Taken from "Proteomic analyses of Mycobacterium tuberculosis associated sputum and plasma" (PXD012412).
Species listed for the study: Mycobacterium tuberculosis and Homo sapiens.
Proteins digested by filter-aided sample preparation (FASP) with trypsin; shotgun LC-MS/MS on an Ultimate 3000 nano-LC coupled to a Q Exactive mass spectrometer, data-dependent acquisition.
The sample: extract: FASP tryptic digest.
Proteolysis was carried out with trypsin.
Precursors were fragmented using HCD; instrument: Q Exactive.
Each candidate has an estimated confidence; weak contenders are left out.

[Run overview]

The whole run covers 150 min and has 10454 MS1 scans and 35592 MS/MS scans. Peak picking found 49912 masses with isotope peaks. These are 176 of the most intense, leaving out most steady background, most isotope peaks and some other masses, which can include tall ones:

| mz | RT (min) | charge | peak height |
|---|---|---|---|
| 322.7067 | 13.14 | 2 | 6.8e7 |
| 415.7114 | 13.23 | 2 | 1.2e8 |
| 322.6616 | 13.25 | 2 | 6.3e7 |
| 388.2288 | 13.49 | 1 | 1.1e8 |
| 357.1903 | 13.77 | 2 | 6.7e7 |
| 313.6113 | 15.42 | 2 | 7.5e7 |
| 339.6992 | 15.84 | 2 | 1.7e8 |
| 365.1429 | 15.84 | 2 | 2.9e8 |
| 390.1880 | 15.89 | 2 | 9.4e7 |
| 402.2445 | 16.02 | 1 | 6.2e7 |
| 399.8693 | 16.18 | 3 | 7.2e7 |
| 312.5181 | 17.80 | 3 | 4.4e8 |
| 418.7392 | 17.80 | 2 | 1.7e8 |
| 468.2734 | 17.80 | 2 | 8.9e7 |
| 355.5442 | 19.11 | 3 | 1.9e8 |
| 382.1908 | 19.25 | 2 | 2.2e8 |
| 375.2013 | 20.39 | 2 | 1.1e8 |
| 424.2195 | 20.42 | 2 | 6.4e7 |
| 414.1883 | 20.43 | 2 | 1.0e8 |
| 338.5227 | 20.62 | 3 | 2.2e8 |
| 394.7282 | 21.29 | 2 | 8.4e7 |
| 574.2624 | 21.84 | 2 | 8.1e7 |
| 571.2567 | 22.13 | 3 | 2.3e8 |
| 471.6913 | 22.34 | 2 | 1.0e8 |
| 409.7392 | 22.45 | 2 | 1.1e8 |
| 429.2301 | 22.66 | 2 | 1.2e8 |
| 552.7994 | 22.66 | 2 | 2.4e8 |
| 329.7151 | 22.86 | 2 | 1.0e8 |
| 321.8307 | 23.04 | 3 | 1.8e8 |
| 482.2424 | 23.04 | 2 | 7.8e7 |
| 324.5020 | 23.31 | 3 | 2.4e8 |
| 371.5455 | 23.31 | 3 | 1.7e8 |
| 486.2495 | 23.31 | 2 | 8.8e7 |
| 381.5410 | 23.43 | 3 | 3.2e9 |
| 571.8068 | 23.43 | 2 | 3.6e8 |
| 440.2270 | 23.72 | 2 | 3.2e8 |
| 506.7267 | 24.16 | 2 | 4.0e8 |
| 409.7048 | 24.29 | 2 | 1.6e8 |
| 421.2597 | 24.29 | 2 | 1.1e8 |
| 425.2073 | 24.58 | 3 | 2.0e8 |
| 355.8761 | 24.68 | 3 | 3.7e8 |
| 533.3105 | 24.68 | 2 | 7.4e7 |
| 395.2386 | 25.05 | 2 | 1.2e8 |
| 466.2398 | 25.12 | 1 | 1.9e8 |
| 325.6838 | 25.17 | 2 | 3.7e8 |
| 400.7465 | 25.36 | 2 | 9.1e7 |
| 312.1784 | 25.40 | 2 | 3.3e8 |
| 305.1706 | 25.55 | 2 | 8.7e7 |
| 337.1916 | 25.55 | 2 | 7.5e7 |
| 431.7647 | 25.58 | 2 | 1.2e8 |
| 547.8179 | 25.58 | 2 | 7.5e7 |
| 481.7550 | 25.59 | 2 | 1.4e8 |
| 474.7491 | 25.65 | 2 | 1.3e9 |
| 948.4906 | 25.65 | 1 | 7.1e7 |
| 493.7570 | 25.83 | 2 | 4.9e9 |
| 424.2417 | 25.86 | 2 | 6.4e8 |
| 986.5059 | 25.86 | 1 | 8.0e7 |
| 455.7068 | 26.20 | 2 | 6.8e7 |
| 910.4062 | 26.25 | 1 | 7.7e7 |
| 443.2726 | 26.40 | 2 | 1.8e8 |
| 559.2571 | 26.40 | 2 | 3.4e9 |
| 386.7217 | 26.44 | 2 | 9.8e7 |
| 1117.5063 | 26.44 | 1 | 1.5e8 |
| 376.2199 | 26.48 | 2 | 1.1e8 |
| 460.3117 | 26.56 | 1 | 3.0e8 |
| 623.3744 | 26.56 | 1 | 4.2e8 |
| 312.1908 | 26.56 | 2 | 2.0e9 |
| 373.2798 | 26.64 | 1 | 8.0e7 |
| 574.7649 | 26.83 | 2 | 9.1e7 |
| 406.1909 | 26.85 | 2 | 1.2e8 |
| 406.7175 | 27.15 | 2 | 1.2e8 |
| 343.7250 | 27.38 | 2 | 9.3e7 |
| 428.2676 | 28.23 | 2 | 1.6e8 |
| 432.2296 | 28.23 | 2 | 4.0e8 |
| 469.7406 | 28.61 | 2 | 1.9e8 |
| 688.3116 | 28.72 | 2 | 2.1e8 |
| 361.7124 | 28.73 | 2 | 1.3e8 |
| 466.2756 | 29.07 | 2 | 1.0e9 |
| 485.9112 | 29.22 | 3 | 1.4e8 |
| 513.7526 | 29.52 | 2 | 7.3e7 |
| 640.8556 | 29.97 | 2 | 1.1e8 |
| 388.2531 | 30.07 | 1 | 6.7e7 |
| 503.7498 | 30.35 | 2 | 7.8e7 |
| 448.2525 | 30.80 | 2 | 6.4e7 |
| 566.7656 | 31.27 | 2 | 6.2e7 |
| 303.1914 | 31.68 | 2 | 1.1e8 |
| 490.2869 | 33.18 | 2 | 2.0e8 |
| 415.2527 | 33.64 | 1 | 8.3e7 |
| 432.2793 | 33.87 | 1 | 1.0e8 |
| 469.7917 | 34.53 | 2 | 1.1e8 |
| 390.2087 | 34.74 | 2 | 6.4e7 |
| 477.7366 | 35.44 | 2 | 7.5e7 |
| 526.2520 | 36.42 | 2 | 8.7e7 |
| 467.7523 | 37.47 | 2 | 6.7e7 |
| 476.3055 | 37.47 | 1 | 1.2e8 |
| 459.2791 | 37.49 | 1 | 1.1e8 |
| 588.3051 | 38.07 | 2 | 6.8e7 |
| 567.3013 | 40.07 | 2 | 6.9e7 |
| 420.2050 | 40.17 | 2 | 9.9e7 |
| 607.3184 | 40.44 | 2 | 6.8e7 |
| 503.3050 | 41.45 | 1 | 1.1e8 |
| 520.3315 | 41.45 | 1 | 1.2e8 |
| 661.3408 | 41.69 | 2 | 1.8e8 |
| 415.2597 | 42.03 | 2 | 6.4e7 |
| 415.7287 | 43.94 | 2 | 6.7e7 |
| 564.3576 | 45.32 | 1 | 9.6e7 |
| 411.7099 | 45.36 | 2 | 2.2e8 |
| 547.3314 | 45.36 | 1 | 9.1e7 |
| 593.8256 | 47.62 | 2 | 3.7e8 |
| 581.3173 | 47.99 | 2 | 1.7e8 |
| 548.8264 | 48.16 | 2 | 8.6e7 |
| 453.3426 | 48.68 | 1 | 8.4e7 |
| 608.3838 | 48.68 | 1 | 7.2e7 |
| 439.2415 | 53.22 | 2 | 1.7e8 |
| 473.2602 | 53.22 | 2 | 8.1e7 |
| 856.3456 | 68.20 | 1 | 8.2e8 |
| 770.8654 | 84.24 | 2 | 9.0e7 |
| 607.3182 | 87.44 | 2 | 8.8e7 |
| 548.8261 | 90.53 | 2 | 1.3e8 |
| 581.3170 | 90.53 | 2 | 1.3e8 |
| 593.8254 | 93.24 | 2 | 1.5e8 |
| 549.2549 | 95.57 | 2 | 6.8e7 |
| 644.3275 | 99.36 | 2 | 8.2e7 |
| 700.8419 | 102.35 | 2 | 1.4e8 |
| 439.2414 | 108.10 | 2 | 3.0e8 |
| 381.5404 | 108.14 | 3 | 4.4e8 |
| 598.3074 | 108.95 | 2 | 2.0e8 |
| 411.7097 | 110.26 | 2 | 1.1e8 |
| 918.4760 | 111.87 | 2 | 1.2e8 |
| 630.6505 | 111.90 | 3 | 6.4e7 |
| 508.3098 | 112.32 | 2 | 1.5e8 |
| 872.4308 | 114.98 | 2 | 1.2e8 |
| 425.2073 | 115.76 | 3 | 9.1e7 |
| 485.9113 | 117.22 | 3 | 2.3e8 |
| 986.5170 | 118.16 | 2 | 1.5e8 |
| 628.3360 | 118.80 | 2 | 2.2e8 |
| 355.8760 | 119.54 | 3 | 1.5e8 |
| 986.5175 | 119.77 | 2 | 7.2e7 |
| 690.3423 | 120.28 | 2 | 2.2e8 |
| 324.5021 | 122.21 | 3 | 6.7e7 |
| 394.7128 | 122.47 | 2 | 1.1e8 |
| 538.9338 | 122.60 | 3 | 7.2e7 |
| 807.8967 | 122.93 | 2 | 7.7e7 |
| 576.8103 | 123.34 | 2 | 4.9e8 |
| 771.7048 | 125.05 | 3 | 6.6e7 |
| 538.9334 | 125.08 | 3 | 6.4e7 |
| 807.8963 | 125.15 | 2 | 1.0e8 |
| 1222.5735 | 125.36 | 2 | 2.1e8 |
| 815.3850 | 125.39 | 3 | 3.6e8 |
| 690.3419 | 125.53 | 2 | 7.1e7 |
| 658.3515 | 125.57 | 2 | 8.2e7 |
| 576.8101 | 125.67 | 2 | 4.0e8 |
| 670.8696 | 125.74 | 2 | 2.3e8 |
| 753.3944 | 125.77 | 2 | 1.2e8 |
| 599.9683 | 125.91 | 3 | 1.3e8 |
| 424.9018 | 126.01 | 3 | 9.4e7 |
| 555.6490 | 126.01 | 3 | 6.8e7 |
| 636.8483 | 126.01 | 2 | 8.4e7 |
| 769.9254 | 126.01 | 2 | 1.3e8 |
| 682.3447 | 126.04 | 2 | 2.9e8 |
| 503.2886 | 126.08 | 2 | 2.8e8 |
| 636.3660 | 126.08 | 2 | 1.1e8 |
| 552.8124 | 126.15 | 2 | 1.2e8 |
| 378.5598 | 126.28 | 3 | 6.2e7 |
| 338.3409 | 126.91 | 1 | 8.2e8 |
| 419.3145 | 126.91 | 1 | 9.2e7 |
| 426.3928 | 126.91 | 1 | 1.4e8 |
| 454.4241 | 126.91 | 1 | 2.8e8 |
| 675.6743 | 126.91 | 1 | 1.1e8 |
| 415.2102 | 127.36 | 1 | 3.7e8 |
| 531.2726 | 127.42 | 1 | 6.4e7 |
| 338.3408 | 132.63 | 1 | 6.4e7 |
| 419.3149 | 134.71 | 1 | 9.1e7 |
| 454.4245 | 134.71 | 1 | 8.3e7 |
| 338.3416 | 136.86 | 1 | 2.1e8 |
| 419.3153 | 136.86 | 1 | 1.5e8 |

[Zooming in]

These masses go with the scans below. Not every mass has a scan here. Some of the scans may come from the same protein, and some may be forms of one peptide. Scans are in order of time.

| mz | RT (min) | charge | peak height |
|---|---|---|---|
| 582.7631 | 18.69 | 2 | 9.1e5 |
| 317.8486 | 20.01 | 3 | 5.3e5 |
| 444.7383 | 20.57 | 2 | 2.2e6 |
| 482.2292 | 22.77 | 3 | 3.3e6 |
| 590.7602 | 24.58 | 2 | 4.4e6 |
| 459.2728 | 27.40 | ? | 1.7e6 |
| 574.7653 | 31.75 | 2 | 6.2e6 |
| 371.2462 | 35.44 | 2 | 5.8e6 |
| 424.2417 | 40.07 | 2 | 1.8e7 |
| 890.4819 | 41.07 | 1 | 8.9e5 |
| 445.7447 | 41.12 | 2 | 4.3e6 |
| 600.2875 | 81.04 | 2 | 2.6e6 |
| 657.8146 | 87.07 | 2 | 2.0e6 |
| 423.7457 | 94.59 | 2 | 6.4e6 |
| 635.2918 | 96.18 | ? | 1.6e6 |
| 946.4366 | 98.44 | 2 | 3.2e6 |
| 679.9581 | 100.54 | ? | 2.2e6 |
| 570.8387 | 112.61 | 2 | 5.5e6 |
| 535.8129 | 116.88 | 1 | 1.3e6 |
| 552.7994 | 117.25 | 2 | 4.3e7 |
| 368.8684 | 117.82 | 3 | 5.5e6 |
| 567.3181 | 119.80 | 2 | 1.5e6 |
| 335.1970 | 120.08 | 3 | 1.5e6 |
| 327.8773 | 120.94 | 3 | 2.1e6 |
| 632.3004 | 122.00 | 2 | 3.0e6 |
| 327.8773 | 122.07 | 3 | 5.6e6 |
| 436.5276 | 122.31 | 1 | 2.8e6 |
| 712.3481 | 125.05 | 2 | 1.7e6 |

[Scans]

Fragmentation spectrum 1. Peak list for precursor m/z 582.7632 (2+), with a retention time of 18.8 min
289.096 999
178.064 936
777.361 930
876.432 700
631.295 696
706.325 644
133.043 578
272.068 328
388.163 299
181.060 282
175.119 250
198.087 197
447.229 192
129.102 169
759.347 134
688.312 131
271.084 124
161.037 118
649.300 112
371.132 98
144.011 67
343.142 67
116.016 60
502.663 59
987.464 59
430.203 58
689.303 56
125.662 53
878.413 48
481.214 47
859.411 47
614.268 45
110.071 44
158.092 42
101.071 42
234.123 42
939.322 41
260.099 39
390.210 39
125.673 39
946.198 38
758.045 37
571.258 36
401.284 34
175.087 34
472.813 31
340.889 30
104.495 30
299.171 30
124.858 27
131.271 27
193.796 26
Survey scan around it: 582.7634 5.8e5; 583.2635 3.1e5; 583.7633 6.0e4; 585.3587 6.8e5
Fragment assignments:
175.119: y1
390.210: y3
447.229: y4
649.300: y5
706.325: y6
777.361: y7
876.432: y8
289.096: b2
388.163: b3
158.092: y1-NH3
430.203: y4-NH3
631.295: y5-H2O
688.312: y6-H2O
689.303: y6-NH3
759.347: y7-H2O
859.411: y8-NH3
987.464: y9-NH3
271.084: b2-H2O
272.068: b2-NH3
133.043: a1
299.171: QVA internal
101.071: imm(Q)
Match: C[Carbamidomethyl]QVAGW[Oxidation]GSQR
Posterior probability: 0.90

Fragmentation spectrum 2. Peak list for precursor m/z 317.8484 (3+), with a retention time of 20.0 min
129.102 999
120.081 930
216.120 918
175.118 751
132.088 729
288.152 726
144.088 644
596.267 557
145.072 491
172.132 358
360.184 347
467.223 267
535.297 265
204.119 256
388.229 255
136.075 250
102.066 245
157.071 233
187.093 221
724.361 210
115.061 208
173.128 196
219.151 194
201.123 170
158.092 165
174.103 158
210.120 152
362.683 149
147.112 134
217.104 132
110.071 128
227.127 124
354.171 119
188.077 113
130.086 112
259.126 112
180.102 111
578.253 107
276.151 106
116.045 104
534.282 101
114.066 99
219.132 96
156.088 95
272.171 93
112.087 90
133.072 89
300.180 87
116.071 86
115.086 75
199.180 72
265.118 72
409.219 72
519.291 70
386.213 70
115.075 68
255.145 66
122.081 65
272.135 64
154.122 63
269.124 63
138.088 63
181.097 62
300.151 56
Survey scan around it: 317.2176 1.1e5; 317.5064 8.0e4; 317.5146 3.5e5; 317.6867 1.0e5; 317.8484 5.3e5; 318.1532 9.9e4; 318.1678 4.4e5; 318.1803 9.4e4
Fragment assignments:
175.118: y1
467.223: y3
596.267: y4
724.361: y5
362.683: y5^2
158.092: y1-NH3
578.253: y4-H2O
354.171: y5-NH3^2
199.180: a2
112.087: imm(R-NH3)
136.075: imm(Y)
Match: IIKEYER via the M+1 peak
Posterior probability: 0.98

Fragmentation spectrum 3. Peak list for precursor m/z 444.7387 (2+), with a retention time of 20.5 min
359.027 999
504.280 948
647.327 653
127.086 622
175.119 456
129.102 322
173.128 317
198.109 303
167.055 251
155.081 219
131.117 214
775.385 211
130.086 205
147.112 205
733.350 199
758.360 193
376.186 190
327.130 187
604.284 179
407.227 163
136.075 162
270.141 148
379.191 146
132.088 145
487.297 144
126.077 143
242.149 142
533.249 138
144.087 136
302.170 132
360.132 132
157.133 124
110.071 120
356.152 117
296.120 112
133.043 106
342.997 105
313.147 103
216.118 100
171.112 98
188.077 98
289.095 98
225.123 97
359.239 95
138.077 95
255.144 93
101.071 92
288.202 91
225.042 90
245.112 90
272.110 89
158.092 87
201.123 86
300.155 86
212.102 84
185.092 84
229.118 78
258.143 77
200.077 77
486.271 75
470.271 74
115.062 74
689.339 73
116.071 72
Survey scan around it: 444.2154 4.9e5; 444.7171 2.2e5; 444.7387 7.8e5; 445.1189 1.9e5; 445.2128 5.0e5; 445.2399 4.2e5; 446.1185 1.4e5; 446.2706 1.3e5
Fragment assignments:
175.119: y1
288.202: y2
359.239: y3
487.297: y4
647.327: y5
775.385: y6
242.149: b2
158.092: y1-NH3
470.271: y4-NH3
758.360: y6-NH3
225.123: b2-NH3
101.071: imm(Q)
133.043: imm(C(cam))
Match: IQC[Carbamidomethyl]QAIR
Posterior probability: 0.99

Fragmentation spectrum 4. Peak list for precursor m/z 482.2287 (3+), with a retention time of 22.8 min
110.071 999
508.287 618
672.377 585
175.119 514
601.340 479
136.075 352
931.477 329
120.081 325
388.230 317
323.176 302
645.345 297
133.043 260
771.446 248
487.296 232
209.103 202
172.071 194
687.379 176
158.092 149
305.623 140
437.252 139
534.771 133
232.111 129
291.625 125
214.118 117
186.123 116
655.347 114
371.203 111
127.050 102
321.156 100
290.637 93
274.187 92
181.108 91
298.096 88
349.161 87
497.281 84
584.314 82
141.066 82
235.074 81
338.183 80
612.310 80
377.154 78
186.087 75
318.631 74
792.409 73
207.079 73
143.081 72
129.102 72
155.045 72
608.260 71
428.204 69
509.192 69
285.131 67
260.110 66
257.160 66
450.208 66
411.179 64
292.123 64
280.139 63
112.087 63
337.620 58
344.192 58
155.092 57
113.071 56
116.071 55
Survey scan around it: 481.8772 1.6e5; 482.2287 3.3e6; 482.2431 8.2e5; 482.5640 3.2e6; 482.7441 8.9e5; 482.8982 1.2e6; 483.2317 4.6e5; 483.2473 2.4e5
Fragment assignments:
175.119: y1
274.187: y2
388.230: y3
487.296: y4
601.340: y5
672.377: y6
771.446: y7
931.477: y8
534.771: y9^2
235.074: b2
337.620: b6^2
158.092: y1-NH3
257.160: y2-NH3
371.203: y3-NH3
584.314: y5-NH3
655.347: y6-NH3
450.208: b5-CH4SO
207.079: a2
143.081: AA internal
181.108: AH-CO internal
186.087: AN internal
186.123: NV-CO internal
209.103: AH internal
214.118: NV internal
280.139: AAH internal
298.096: HC[Carbamidomethyl] internal
110.071: imm(H)
112.087: imm(R-NH3)
133.043: imm(C(cam))
Match: M[Oxidation]SAAHC[Carbamidomethyl]VANVNVR
Posterior probability: 0.99

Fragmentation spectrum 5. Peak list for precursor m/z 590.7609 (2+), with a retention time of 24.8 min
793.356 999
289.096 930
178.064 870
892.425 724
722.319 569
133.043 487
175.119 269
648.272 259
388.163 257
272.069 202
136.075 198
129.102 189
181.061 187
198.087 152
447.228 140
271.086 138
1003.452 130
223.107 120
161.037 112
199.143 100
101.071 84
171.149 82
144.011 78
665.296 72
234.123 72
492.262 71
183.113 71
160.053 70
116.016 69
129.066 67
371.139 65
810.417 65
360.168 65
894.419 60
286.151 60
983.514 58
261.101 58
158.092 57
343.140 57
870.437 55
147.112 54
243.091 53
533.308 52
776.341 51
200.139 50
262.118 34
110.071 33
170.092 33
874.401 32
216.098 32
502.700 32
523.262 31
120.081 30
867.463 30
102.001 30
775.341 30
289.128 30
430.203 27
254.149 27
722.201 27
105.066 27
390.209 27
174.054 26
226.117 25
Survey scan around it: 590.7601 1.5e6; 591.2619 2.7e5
Compared with scan 1, this peptide measures about 16.00 Da heavier. Recurring here: that scan's b2, b3, y1, y3 and y4. Moved by the same mass: scan 1's y5 to 665.296, y6 to 722.319, y7 to 793.356, y8 to 892.425.
Fragment assignments:
175.119: y1
390.209: y3
447.228: y4
665.296: y5
722.319: y6
793.356: y7
892.425: y8
289.096: b2
388.163: b3
158.092: y1-NH3
286.151: y2-NH3
430.203: y4-NH3
648.272: y5-NH3
775.341: y7-H2O
1003.452: y9-NH3
271.086: b2-H2O
272.069: b2-NH3
371.139: b3-NH3
133.043: a1
261.101: a2
360.168: a3
129.066: AG internal
198.087: SQ-H2O internal
216.098: SQ internal
101.071: imm(Q)
Match: C[Carbamidomethyl]QVAGW[Dioxidation]GSQR
Posterior probability: 0.90

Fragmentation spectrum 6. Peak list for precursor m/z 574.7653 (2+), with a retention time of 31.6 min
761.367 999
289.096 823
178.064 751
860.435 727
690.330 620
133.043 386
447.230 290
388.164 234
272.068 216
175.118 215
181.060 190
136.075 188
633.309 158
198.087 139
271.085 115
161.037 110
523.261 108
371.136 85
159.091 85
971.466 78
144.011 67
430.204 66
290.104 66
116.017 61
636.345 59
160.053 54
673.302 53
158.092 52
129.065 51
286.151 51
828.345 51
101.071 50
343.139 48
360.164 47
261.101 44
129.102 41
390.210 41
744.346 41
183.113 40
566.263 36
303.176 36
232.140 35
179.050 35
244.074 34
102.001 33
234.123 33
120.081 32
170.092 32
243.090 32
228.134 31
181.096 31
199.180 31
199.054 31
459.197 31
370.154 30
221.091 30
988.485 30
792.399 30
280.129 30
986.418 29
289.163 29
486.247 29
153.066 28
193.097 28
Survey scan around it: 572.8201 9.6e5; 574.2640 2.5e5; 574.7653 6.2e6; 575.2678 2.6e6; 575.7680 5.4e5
Relative to scan 1, the neutral mass is about 16.00 Da lighter. Shared peaks include that scan's b2, b3, y1, y3 and y4. Moved by the same mass: that scan's y5 to 633.309, y6 to 690.330, y7 to 761.367, y8 to 860.435.
Fragment assignments:
175.118: y1
303.176: y2
390.210: y3
447.230: y4
633.309: y5
690.330: y6
761.367: y7
860.435: y8
988.485: y9
289.096: b2
388.164: b3
459.197: b4
158.092: y1-NH3
286.151: y2-NH3
430.204: y4-NH3
673.302: y6-NH3
744.346: y7-NH3
971.466: y9-NH3
271.085: b2-H2O
272.068: b2-NH3
370.154: b3-H2O
371.136: b3-NH3
828.345: b8-H2O
133.043: a1
261.101: a2
129.065: AG internal
228.134: QV internal
101.071: imm(Q)
159.091: imm(W)
Match: C[Carbamidomethyl]QVAGWGSQR
Posterior probability: 0.99

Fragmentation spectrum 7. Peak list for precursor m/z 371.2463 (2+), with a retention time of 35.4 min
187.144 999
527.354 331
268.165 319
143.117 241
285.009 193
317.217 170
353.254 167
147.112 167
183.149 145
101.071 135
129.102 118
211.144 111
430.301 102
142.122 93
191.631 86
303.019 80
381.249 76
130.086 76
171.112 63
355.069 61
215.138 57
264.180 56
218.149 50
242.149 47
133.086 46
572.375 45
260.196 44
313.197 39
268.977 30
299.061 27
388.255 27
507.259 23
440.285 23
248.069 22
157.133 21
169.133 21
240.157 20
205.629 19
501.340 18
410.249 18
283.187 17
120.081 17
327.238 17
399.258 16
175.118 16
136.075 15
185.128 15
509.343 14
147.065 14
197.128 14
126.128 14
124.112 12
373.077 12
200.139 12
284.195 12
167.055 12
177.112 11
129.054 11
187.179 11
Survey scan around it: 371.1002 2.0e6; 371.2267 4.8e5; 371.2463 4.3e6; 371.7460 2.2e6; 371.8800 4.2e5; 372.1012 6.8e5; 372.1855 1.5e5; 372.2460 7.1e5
Fragment assignments:
147.112: y1
260.196: y2
317.217: y3
430.301: y4
527.354: y5
264.180: y5^2
215.138: b2
129.102: y1-H2O
130.086: y1-NH3
197.128: b2-H2O
187.144: a2
284.195: a3
143.117: LG-CO internal
171.112: LG internal
183.149: IP-CO internal
211.144: IP internal
268.165: PLG internal
381.249: IPLG internal
Match: TIPLGIK
Posterior probability: 0.98

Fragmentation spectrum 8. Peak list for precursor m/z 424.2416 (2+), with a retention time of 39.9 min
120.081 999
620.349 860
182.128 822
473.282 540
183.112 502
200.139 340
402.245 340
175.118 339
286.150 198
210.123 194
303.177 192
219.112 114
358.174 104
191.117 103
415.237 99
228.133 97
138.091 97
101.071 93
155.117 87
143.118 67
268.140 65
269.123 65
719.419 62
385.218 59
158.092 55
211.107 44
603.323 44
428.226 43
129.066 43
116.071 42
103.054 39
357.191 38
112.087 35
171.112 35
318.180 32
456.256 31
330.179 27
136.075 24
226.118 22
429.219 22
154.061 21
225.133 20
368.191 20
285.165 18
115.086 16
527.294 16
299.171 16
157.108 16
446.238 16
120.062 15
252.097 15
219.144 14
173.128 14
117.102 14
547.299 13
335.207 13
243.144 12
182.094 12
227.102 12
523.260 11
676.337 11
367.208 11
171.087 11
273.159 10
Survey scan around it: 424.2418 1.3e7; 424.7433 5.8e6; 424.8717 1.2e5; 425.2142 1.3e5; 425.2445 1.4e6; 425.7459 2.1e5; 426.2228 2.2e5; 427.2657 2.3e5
Fragment assignments:
175.118: y1
303.177: y2
402.245: y3
473.282: y4
620.349: y5
719.419: y6
228.133: b2
446.238: b4
157.108: y1-H2O
158.092: y1-NH3
285.165: y2-H2O
286.150: y2-NH3
385.218: y3-NH3
456.256: y4-NH3
603.323: y5-NH3
210.123: b2-H2O
211.107: b2-NH3
357.191: b3-H2O
358.174: b3-NH3
428.226: b4-H2O
527.294: b5-H2O
101.071: a1
200.139: a2
415.237: precursor-H2O^2
143.118: AV-CO internal
171.112: AV internal
191.117: FA-CO internal
219.112: FA internal
299.171: AVQ internal
318.180: VFA internal
112.087: imm(R-NH3)
120.081: imm(F)
Match: QVFAVQR
Posterior probability: 0.99

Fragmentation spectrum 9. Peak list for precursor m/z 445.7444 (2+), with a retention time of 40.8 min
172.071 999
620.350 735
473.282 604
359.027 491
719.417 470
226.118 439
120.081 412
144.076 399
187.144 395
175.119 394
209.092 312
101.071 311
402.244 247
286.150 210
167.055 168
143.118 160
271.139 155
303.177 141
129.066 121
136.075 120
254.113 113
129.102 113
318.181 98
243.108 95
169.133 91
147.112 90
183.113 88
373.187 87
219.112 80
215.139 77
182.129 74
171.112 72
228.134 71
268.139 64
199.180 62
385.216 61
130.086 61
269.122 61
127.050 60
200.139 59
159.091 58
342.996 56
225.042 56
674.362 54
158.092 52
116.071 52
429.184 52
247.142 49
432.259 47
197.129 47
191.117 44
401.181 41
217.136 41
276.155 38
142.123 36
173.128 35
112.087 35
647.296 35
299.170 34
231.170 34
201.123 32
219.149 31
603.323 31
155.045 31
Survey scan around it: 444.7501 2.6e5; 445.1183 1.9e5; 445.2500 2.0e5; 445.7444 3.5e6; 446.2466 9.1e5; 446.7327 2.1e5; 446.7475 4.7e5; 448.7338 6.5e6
Relative to scan 8, this peptide measures about 43.01 Da heavier. Recurring here: that scan's y1, y2, y3, y4, y5 and y6. Moved by the same mass: that scan's b2 to 271.139.
Fragment assignments:
175.119: y1
303.177: y2
402.244: y3
473.282: y4
620.350: y5
719.417: y6
172.071: b1
271.139: b2
158.092: y1-NH3
286.150: y2-NH3
385.216: y3-NH3
603.323: y5-NH3
254.113: b2-NH3
401.181: b3-NH3
144.076: a1
143.118: AV-CO internal
171.112: AV internal
191.117: FA-CO internal
200.139: VQ-CO internal
219.112: FA internal
219.149: VF-CO internal
228.134: VQ internal
247.142: VF internal
299.170: AVQ internal
318.181: VFA internal
101.071: imm(Q)
112.087: imm(R-NH3)
120.081: imm(F)
Match: [Carbamyl]-QVFAVQR
Posterior probability: 0.85
Also possible: other [0.15]

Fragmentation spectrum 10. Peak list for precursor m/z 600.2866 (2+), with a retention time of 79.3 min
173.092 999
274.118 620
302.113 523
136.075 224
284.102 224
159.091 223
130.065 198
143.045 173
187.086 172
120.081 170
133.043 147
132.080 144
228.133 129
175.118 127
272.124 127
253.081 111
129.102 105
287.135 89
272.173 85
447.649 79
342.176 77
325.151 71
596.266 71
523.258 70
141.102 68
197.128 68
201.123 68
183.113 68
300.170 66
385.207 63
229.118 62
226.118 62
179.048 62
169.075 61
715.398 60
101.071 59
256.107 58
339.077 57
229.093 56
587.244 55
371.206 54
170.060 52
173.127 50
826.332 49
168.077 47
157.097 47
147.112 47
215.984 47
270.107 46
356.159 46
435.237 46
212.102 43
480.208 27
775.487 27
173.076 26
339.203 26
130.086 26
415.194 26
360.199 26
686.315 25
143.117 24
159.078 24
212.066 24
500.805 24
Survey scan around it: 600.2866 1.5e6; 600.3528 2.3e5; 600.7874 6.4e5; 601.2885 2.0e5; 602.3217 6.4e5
Fragment assignments:
173.092: y2
287.135: y3
302.113: b2
415.194: b3
587.244: b5
686.315: b6
270.107: y3-NH3
284.102: b2-H2O
274.118: a2
129.102: GV-CO internal
157.097: GV internal
201.123: ID-CO internal
212.102: NP internal
228.133: LN internal
229.093: NN internal
229.118: ID internal
272.124: DGV internal
272.173: WI-CO internal
300.170: WI internal
342.176: LNN internal
385.207: IDGV internal
159.091: imm(W)
Match: DWIDGVLNNPG
Posterior probability: 0.99

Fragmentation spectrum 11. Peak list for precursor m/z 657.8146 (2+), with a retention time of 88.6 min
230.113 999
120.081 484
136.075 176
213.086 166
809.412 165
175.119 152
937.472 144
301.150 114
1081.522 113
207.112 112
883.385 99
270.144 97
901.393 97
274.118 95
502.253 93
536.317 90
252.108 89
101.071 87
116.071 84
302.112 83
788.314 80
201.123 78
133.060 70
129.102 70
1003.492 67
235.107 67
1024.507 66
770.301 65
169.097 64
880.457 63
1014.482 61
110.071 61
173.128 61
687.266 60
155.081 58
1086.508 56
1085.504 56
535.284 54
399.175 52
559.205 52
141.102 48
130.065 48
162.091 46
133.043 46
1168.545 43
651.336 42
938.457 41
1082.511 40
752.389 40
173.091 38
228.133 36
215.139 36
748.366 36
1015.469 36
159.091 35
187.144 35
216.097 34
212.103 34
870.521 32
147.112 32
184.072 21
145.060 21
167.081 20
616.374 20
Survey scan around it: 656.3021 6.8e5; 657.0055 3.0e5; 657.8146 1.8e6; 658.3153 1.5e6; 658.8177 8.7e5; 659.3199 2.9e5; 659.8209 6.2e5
Fragment assignments:
133.060: y1
230.113: y2
301.150: y3
252.108: b3
399.175: b4
559.205: b5
687.266: b7
788.314: b8
901.393: b9
1014.482: b10
1085.504: b11
212.103: y2-H2O
213.086: y2-NH3
770.301: b8-H2O
883.385: b9-H2O
141.102: AP-CO internal
155.081: AT-H2O internal
169.097: AP internal
173.091: AT internal
187.144: TL-CO internal
215.139: TL internal
110.071: imm(H)
120.081: imm(F)
133.043: imm(C(cam))
1086.508: b11+i
Match: GGHFC[Carbamidomethyl]GATLIAPN
Posterior probability: 0.99

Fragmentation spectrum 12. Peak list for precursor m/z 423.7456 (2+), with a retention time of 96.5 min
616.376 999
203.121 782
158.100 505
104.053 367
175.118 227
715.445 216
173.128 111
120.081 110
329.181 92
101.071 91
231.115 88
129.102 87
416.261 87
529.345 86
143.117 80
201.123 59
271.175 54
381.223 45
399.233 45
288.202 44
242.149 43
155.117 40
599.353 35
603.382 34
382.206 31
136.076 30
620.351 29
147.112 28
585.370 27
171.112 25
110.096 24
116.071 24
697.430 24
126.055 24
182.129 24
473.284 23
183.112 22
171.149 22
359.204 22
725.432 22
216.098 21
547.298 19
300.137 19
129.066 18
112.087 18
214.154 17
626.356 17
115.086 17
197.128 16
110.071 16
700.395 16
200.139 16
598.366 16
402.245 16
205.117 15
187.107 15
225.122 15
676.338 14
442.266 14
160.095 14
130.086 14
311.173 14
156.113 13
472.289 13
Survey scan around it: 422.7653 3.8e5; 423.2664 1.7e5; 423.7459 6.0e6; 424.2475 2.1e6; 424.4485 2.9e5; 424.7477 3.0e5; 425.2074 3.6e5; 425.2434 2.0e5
Fragment assignments:
175.118: y1
288.202: y2
416.261: y3
529.345: y4
616.376: y5
715.445: y6
231.115: b2
271.175: y2-NH3
399.233: y3-NH3
598.366: y5-H2O
599.353: y5-NH3
697.430: y6-H2O
300.137: b3-H2O
203.121: a2
173.128: SL-CO internal
183.112: SL-H2O internal
187.107: VS internal
201.123: SL internal
214.154: LQ-CO internal
242.149: LQ internal
311.173: SLQ-H2O internal
329.181: SLQ internal
442.266: SLQL internal
101.071: imm(Q)
104.053: imm(M)
112.087: imm(R-NH3)
Match: MVSLQLR
Posterior probability: 0.99

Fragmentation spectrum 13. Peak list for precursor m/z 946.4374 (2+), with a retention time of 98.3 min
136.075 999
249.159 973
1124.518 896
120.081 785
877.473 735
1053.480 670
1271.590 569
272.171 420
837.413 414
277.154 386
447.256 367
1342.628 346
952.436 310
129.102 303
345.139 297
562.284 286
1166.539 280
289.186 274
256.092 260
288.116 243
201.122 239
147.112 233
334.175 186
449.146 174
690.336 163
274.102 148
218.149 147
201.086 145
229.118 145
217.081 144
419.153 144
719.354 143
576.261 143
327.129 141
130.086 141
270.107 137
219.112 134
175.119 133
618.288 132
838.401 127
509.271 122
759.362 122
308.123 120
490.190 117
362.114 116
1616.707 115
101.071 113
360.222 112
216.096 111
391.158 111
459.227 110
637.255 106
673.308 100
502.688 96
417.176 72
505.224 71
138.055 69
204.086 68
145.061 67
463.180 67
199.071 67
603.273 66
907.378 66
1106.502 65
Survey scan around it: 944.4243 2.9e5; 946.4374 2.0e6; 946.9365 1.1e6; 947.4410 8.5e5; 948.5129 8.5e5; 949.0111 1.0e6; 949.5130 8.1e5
Fragment assignments:
147.112: y1
218.149: y2
289.186: y3
360.222: y4
447.256: y5
562.284: y6
690.336: y7
837.413: y8
952.436: y9
1053.480: y10
1124.518: y11
1271.590: y12
1342.628: y13
277.154: b2
334.175: b3
129.102: y1-H2O
130.086: y1-NH3
201.122: y2-NH3
673.308: y7-NH3
1106.502: y11-H2O
603.273: b6-H2O
249.159: a2
145.061: GS internal
199.071: SE-H2O internal
201.086: EA internal
217.081: SE internal
219.112: AF internal
256.092: GSE-H2O internal
270.107: SEA-H2O internal
274.102: GSE internal
288.116: SEA internal
308.123: YGS internal
345.139: GSEA internal
391.158: DFQ internal
101.071: imm(Q)
120.081: imm(F)
136.075: imm(Y)
Match: LYGSEAFATDFQDSAAAK
Posterior probability: 0.99

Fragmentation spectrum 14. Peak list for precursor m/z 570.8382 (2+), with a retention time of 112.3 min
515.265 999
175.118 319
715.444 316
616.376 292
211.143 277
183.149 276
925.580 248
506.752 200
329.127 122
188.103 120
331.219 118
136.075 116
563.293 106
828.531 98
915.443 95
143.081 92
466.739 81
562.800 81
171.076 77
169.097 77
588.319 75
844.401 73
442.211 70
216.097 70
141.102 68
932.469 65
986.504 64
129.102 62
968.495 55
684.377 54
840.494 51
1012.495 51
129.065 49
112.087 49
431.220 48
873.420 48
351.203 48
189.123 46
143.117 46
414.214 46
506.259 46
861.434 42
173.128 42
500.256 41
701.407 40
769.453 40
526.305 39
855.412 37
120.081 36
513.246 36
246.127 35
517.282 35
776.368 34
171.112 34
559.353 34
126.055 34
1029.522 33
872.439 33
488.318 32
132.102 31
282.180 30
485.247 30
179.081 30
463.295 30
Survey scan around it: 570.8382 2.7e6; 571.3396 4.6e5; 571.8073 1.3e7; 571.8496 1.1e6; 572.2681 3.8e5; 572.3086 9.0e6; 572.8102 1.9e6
Fragment assignments:
175.118: y1
488.318: y4
559.353: y5
616.376: y6
715.444: y7
828.531: y8
925.580: y9
463.295: y9^2
216.097: b2
188.103: a2
112.087: imm(R-NH3)
Match: NTPLVGASLLR
Posterior probability: 0.99

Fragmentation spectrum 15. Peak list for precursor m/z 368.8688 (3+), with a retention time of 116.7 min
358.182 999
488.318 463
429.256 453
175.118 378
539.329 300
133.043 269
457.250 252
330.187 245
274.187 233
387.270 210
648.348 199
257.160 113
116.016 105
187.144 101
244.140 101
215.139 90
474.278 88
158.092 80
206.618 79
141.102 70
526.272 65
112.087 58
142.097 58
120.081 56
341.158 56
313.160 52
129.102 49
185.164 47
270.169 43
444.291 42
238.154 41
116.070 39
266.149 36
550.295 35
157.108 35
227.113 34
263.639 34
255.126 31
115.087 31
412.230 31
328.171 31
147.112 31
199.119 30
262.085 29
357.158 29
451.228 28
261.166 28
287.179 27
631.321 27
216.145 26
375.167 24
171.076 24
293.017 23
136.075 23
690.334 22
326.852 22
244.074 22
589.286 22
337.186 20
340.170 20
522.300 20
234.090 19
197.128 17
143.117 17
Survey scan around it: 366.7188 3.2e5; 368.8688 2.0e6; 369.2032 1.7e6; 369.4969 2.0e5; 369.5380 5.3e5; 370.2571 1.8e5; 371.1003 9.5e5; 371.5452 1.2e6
Fragment assignments:
175.118: y1
274.187: y2
387.270: y3
488.318: y4
648.348: y5
244.140: b2
358.182: b3
457.250: b4
157.108: y1-H2O
158.092: y1-NH3
257.160: y2-NH3
631.321: y5-NH3
227.113: b2-NH3
340.170: b3-H2O
341.158: b3-NH3
216.145: a2
330.187: a3
429.256: a4
187.144: TL-CO internal
197.128: TL-H2O internal
215.139: TL internal
234.090: C[Carbamidomethyl]T-CO internal
244.074: C[Carbamidomethyl]T-H2O internal
262.085: C[Carbamidomethyl]T internal
357.158: C[Carbamidomethyl]TL-H2O internal
375.167: C[Carbamidomethyl]TL internal
112.087: imm(R-NH3)
133.043: imm(C(cam))
Match: RSNVC[Carbamidomethyl]TLVR
Posterior probability: 0.99

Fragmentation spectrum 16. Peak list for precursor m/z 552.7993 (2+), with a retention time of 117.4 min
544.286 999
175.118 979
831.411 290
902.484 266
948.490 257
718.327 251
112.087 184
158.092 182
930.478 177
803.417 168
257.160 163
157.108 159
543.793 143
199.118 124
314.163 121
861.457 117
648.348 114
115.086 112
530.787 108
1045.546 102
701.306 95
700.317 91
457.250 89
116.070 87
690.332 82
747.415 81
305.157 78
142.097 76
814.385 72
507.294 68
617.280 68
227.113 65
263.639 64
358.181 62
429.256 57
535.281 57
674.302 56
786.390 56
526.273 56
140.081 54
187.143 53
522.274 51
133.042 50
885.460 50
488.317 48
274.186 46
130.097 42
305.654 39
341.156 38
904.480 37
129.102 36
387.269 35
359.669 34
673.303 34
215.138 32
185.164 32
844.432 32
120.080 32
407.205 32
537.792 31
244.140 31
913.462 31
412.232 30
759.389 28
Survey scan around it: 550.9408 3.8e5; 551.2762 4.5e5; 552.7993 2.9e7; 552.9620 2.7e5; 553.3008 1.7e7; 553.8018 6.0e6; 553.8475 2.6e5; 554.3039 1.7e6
Same neutral mass as scan 15, at another charge. Shared peaks include that scan's b2, b3, b4, y1, y2, y3, y4 and y5.
Fragment assignments:
175.118: y1
274.186: y2
387.269: y3
488.317: y4
648.348: y5
747.415: y6
861.457: y7
948.490: y8
244.140: b2
358.181: b3
457.250: b4
617.280: b5
718.327: b6
359.669: b6^2
831.411: b7
930.478: b8
157.108: y1-H2O
158.092: y1-NH3
257.160: y2-NH3
844.432: y7-NH3
227.113: b2-NH3
341.156: b3-NH3
700.317: b6-H2O
701.306: b6-NH3
814.385: b7-NH3
407.205: b7-H2O^2
429.256: a4
690.332: a6
803.417: a7
902.484: a8
543.793: precursor-H2O^2
544.286: precursor-NH3^2
187.143: TL-CO internal
215.138: TL internal
112.087: imm(R-NH3)
133.042: imm(C(cam))
Match: RSNVC[Carbamidomethyl]TLVR
Posterior probability: 0.99

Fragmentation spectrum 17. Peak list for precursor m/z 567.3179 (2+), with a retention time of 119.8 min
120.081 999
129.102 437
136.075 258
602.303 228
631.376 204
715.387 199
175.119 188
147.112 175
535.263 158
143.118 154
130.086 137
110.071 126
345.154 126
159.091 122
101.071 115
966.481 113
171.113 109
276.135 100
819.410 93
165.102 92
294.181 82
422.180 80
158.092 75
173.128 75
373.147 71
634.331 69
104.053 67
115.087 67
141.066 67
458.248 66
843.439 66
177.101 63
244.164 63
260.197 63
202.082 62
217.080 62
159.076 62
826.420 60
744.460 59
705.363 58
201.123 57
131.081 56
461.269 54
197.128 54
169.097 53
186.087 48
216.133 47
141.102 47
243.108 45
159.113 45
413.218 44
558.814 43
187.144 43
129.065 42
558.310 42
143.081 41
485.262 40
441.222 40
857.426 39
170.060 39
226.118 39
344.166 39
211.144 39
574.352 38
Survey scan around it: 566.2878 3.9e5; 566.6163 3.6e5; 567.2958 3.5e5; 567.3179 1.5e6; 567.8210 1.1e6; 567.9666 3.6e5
Fragment assignments:
147.112: y1
260.197: y2
461.269: y4
574.352: y5
631.376: y6
744.460: y7
186.087: b2
243.108: b3
129.102: y1-H2O
130.086: y1-NH3
373.147: b4-NH3
101.071: a1
158.092: a2
558.310: precursor-H2O^2
120.081: imm(F)
558.814: precursor-H2O^2+i
Match: QGGFLGLSNIK
Posterior probability: 0.99

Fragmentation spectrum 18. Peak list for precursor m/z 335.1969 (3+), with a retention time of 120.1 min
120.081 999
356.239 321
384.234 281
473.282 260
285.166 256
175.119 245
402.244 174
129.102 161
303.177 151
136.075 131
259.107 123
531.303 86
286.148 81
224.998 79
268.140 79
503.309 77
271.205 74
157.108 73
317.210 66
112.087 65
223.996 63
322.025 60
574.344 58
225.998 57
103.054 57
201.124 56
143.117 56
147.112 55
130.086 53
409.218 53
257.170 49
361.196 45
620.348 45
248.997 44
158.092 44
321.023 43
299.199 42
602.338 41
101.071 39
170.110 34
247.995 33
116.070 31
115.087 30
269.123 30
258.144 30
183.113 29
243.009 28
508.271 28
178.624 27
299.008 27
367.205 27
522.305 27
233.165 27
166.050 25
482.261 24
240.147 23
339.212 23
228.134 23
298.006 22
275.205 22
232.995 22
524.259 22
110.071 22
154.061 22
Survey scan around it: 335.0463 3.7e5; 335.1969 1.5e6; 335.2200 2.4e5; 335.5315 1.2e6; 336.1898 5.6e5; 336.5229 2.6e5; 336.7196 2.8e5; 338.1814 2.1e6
Against scan 8, the neutral mass is about 156.10 Da heavier. The peaks in common include that scan's y1, y2, y3, y4 and y5. Moved by the same mass: scan 8's b2 to 384.234 (b3 here), b4 to 602.338 (b5 here).
Fragment assignments:
175.119: y1
303.177: y2
402.244: y3
473.282: y4
620.348: y5
285.166: b2
384.234: b3
531.303: b4
602.338: b5
157.108: y1-H2O
158.092: y1-NH3
286.148: y2-NH3
268.140: b2-NH3
367.205: b3-NH3
257.170: a2
356.239: a3
503.309: a4
574.344: a5
228.134: QV internal
101.071: imm(Q)
112.087: imm(R-NH3)
120.081: imm(F)
Match: RQVFAVQR
Posterior probability: 0.99

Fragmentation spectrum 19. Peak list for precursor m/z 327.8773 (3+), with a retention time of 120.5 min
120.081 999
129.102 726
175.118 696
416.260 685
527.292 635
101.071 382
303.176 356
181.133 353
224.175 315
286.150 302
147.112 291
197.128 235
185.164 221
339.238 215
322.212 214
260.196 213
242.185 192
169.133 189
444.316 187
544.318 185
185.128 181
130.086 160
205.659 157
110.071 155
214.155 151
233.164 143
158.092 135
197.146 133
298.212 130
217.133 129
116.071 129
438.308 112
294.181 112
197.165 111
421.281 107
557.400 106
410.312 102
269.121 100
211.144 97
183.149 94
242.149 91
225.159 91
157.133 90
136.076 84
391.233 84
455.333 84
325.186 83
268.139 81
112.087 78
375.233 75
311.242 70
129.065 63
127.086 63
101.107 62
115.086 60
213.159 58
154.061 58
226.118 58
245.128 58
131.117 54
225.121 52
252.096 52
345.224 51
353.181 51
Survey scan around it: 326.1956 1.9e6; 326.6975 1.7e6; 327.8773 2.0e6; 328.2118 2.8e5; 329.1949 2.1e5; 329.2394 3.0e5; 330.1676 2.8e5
Fragment assignments:
175.118: y1
303.176: y2
416.260: y3
544.318: y4
242.185: b2
339.238: b3
438.308: b4
158.092: y1-NH3
286.150: y2-NH3
527.292: y4-NH3
224.175: b2-H2O
225.159: b2-NH3
322.212: b3-NH3
421.281: b4-NH3
211.144: b4-NH3^2
101.107: a1
311.242: a3
410.312: a4
325.186: PVQ internal
101.071: imm(Q)
112.087: imm(R-NH3)
Match: KLPVQLQR
Posterior probability: 0.99

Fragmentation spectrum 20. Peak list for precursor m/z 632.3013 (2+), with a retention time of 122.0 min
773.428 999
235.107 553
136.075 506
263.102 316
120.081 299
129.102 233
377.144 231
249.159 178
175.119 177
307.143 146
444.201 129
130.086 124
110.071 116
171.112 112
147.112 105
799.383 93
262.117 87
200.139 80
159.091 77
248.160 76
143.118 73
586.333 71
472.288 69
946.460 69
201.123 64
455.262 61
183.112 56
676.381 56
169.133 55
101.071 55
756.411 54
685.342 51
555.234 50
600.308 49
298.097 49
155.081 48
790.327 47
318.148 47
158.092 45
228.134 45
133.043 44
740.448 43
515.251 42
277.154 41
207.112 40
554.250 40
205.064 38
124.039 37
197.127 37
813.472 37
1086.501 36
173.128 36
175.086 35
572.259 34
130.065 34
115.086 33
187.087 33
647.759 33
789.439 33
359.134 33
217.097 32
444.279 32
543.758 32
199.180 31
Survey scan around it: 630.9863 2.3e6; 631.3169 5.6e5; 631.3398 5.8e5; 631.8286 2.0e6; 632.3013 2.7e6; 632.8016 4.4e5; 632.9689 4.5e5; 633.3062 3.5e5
Fragment assignments:
147.112: y1
307.143: y2
444.201: y3
572.259: y4
685.342: y5
799.383: y6
946.460: y7
171.112: b2
318.148: b3
129.102: y1-H2O
130.086: y1-NH3
554.250: y4-H2O
555.234: y4-NH3
143.118: a2
101.071: imm(Q)
110.071: imm(H)
120.081: imm(F)
133.043: imm(C(cam))
Match: LGM[Oxidation]FNIQHC[Carbamidomethyl]K
Posterior probability: 0.99

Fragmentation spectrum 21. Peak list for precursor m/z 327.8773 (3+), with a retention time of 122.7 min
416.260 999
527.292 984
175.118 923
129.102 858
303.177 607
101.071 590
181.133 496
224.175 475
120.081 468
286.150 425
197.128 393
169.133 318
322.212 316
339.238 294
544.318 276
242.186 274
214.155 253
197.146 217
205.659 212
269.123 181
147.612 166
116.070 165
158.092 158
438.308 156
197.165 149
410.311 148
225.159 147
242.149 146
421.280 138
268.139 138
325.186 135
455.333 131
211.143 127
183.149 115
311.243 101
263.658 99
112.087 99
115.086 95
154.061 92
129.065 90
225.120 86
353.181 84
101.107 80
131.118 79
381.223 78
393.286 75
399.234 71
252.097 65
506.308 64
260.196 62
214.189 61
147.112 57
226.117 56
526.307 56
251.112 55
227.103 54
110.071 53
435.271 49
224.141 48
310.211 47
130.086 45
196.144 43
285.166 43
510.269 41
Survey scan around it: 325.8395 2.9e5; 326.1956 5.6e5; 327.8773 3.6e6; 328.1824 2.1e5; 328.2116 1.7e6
The same precursor as scan 19, but 2 min later. Recurring here: that scan's b2, b3, b4, y1, y2, y3 and y4.
Fragment assignments:
175.118: y1
303.177: y2
416.260: y3
544.318: y4
242.186: b2
339.238: b3
438.308: b4
158.092: y1-NH3
285.166: y2-H2O
286.150: y2-NH3
399.234: y3-NH3
526.307: y4-H2O
527.292: y4-NH3
224.175: b2-H2O
225.159: b2-NH3
322.212: b3-NH3
421.280: b4-NH3
211.143: b4-NH3^2
101.107: a1
214.189: a2
311.243: a3
410.311: a4
169.133: PV-CO internal
197.128: PV internal
214.155: QL-CO internal
242.149: QL internal
310.211: LPV internal
325.186: PVQ internal
101.071: imm(Q)
112.087: imm(R-NH3)
Match: KLPVQLQR
Posterior probability: 0.99

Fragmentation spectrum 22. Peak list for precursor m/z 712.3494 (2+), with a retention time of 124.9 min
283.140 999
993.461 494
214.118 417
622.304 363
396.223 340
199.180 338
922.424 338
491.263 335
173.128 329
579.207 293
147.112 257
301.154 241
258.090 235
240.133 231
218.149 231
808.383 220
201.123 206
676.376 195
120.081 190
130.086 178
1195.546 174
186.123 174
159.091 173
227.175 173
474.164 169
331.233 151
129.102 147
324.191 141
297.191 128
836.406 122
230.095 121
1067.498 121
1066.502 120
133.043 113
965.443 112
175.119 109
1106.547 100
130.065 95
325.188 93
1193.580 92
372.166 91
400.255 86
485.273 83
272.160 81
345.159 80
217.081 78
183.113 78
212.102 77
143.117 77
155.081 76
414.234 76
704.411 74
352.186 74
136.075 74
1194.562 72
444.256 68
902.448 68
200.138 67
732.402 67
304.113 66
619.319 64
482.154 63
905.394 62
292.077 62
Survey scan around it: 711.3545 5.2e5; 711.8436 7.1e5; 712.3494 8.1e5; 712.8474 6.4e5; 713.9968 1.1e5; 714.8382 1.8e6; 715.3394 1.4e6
Fragment assignments:
482.154: y4
579.207: y5
155.081: b2
212.102: b3
325.188: b4
619.319: b6
732.402: b7
304.113: y3-H2O
297.191: a4
704.411: a7
120.081: imm(F)
133.043: imm(C(cam))
Match: GPGLFFILPC[Carbamidomethyl]TDS
Posterior probability: 0.90

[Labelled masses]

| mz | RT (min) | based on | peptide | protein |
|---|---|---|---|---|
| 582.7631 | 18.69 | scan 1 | C[Carbamidomethyl]QVAGW[Oxidation]GSQR | AZU1 |
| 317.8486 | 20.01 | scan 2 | IIKEYER via the M+1 peak | STOM (or a close relative) |
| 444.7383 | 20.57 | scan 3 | IQC[Carbamidomethyl]QAIR | FCAR |
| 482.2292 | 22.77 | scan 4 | M[Oxidation]SAAHC[Carbamidomethyl]VANVNVR | ELANE |
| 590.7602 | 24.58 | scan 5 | C[Carbamidomethyl]QVAGW[Dioxidation]GSQR | AZU1 |
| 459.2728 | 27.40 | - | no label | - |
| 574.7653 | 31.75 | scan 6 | C[Carbamidomethyl]QVAGWGSQR | AZU1 |
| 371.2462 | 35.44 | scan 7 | TIPLGIK | BPIFA1 |
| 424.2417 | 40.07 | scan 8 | QVFAVQR | ELANE |
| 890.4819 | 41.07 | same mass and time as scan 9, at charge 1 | [Carbamyl]-QVFAVQR | ELANE |
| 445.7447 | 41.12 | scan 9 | [Carbamyl]-QVFAVQR | ELANE |
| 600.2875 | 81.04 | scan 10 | DWIDGVLNNPG | AZU1 |
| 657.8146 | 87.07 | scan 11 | GGHFC[Carbamidomethyl]GATLIAPN | ELANE |
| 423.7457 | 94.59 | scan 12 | MVSLQLR | ELANE |
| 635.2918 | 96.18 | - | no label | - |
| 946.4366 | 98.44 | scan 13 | LYGSEAFATDFQDSAAAK | SERPINA3 |
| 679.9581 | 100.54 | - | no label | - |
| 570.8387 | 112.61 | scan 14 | NTPLVGASLLR | BPIFA1 |
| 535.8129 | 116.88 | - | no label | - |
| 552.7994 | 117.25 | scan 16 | RSNVC[Carbamidomethyl]TLVR | ELANE |
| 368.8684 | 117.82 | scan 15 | RSNVC[Carbamidomethyl]TLVR | ELANE |
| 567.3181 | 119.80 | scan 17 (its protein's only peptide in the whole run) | QGGFLGLSNIK | MUC1 (rests on one peptide) |
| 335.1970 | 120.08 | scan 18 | RQVFAVQR | ELANE |
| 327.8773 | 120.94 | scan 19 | KLPVQLQR | STOM |
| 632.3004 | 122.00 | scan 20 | LGM[Oxidation]FNIQHC[Carbamidomethyl]K | SERPINA1 |
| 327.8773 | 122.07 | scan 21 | KLPVQLQR | STOM |
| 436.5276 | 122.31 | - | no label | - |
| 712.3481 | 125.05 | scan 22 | GPGLFFILPC[Carbamidomethyl]TDS | STOM |

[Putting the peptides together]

- Scans 1, 5, 6 and 10: 2 peptides of Azurocidin (AZU1, P20160). These scans cover residues 149-158 and 237-247 of its 251 residues.
- Scans 2, 19, 21 and 22: 3 peptides of Stomatin (STOM, P27105). These scans cover residues 56-62, 78-90 and 198-205 of its 288 residues. 1 of the peptides could also come from a close relative.
- Scans 4, 8, 9, 11, 12, 15, 16 and 18: 6 peptides of Neutrophil elastase (ELANE, P08246). These scans cover residues 44-63, 66-78, 96-103 and 183-191 of its 267 residues.
- Scans 7 and 14: 2 peptides of BPI fold-containing family A member 1 (BPIFA1, Q9NP55). These scans cover residues 132-138 and 142-152 of its 256 residues.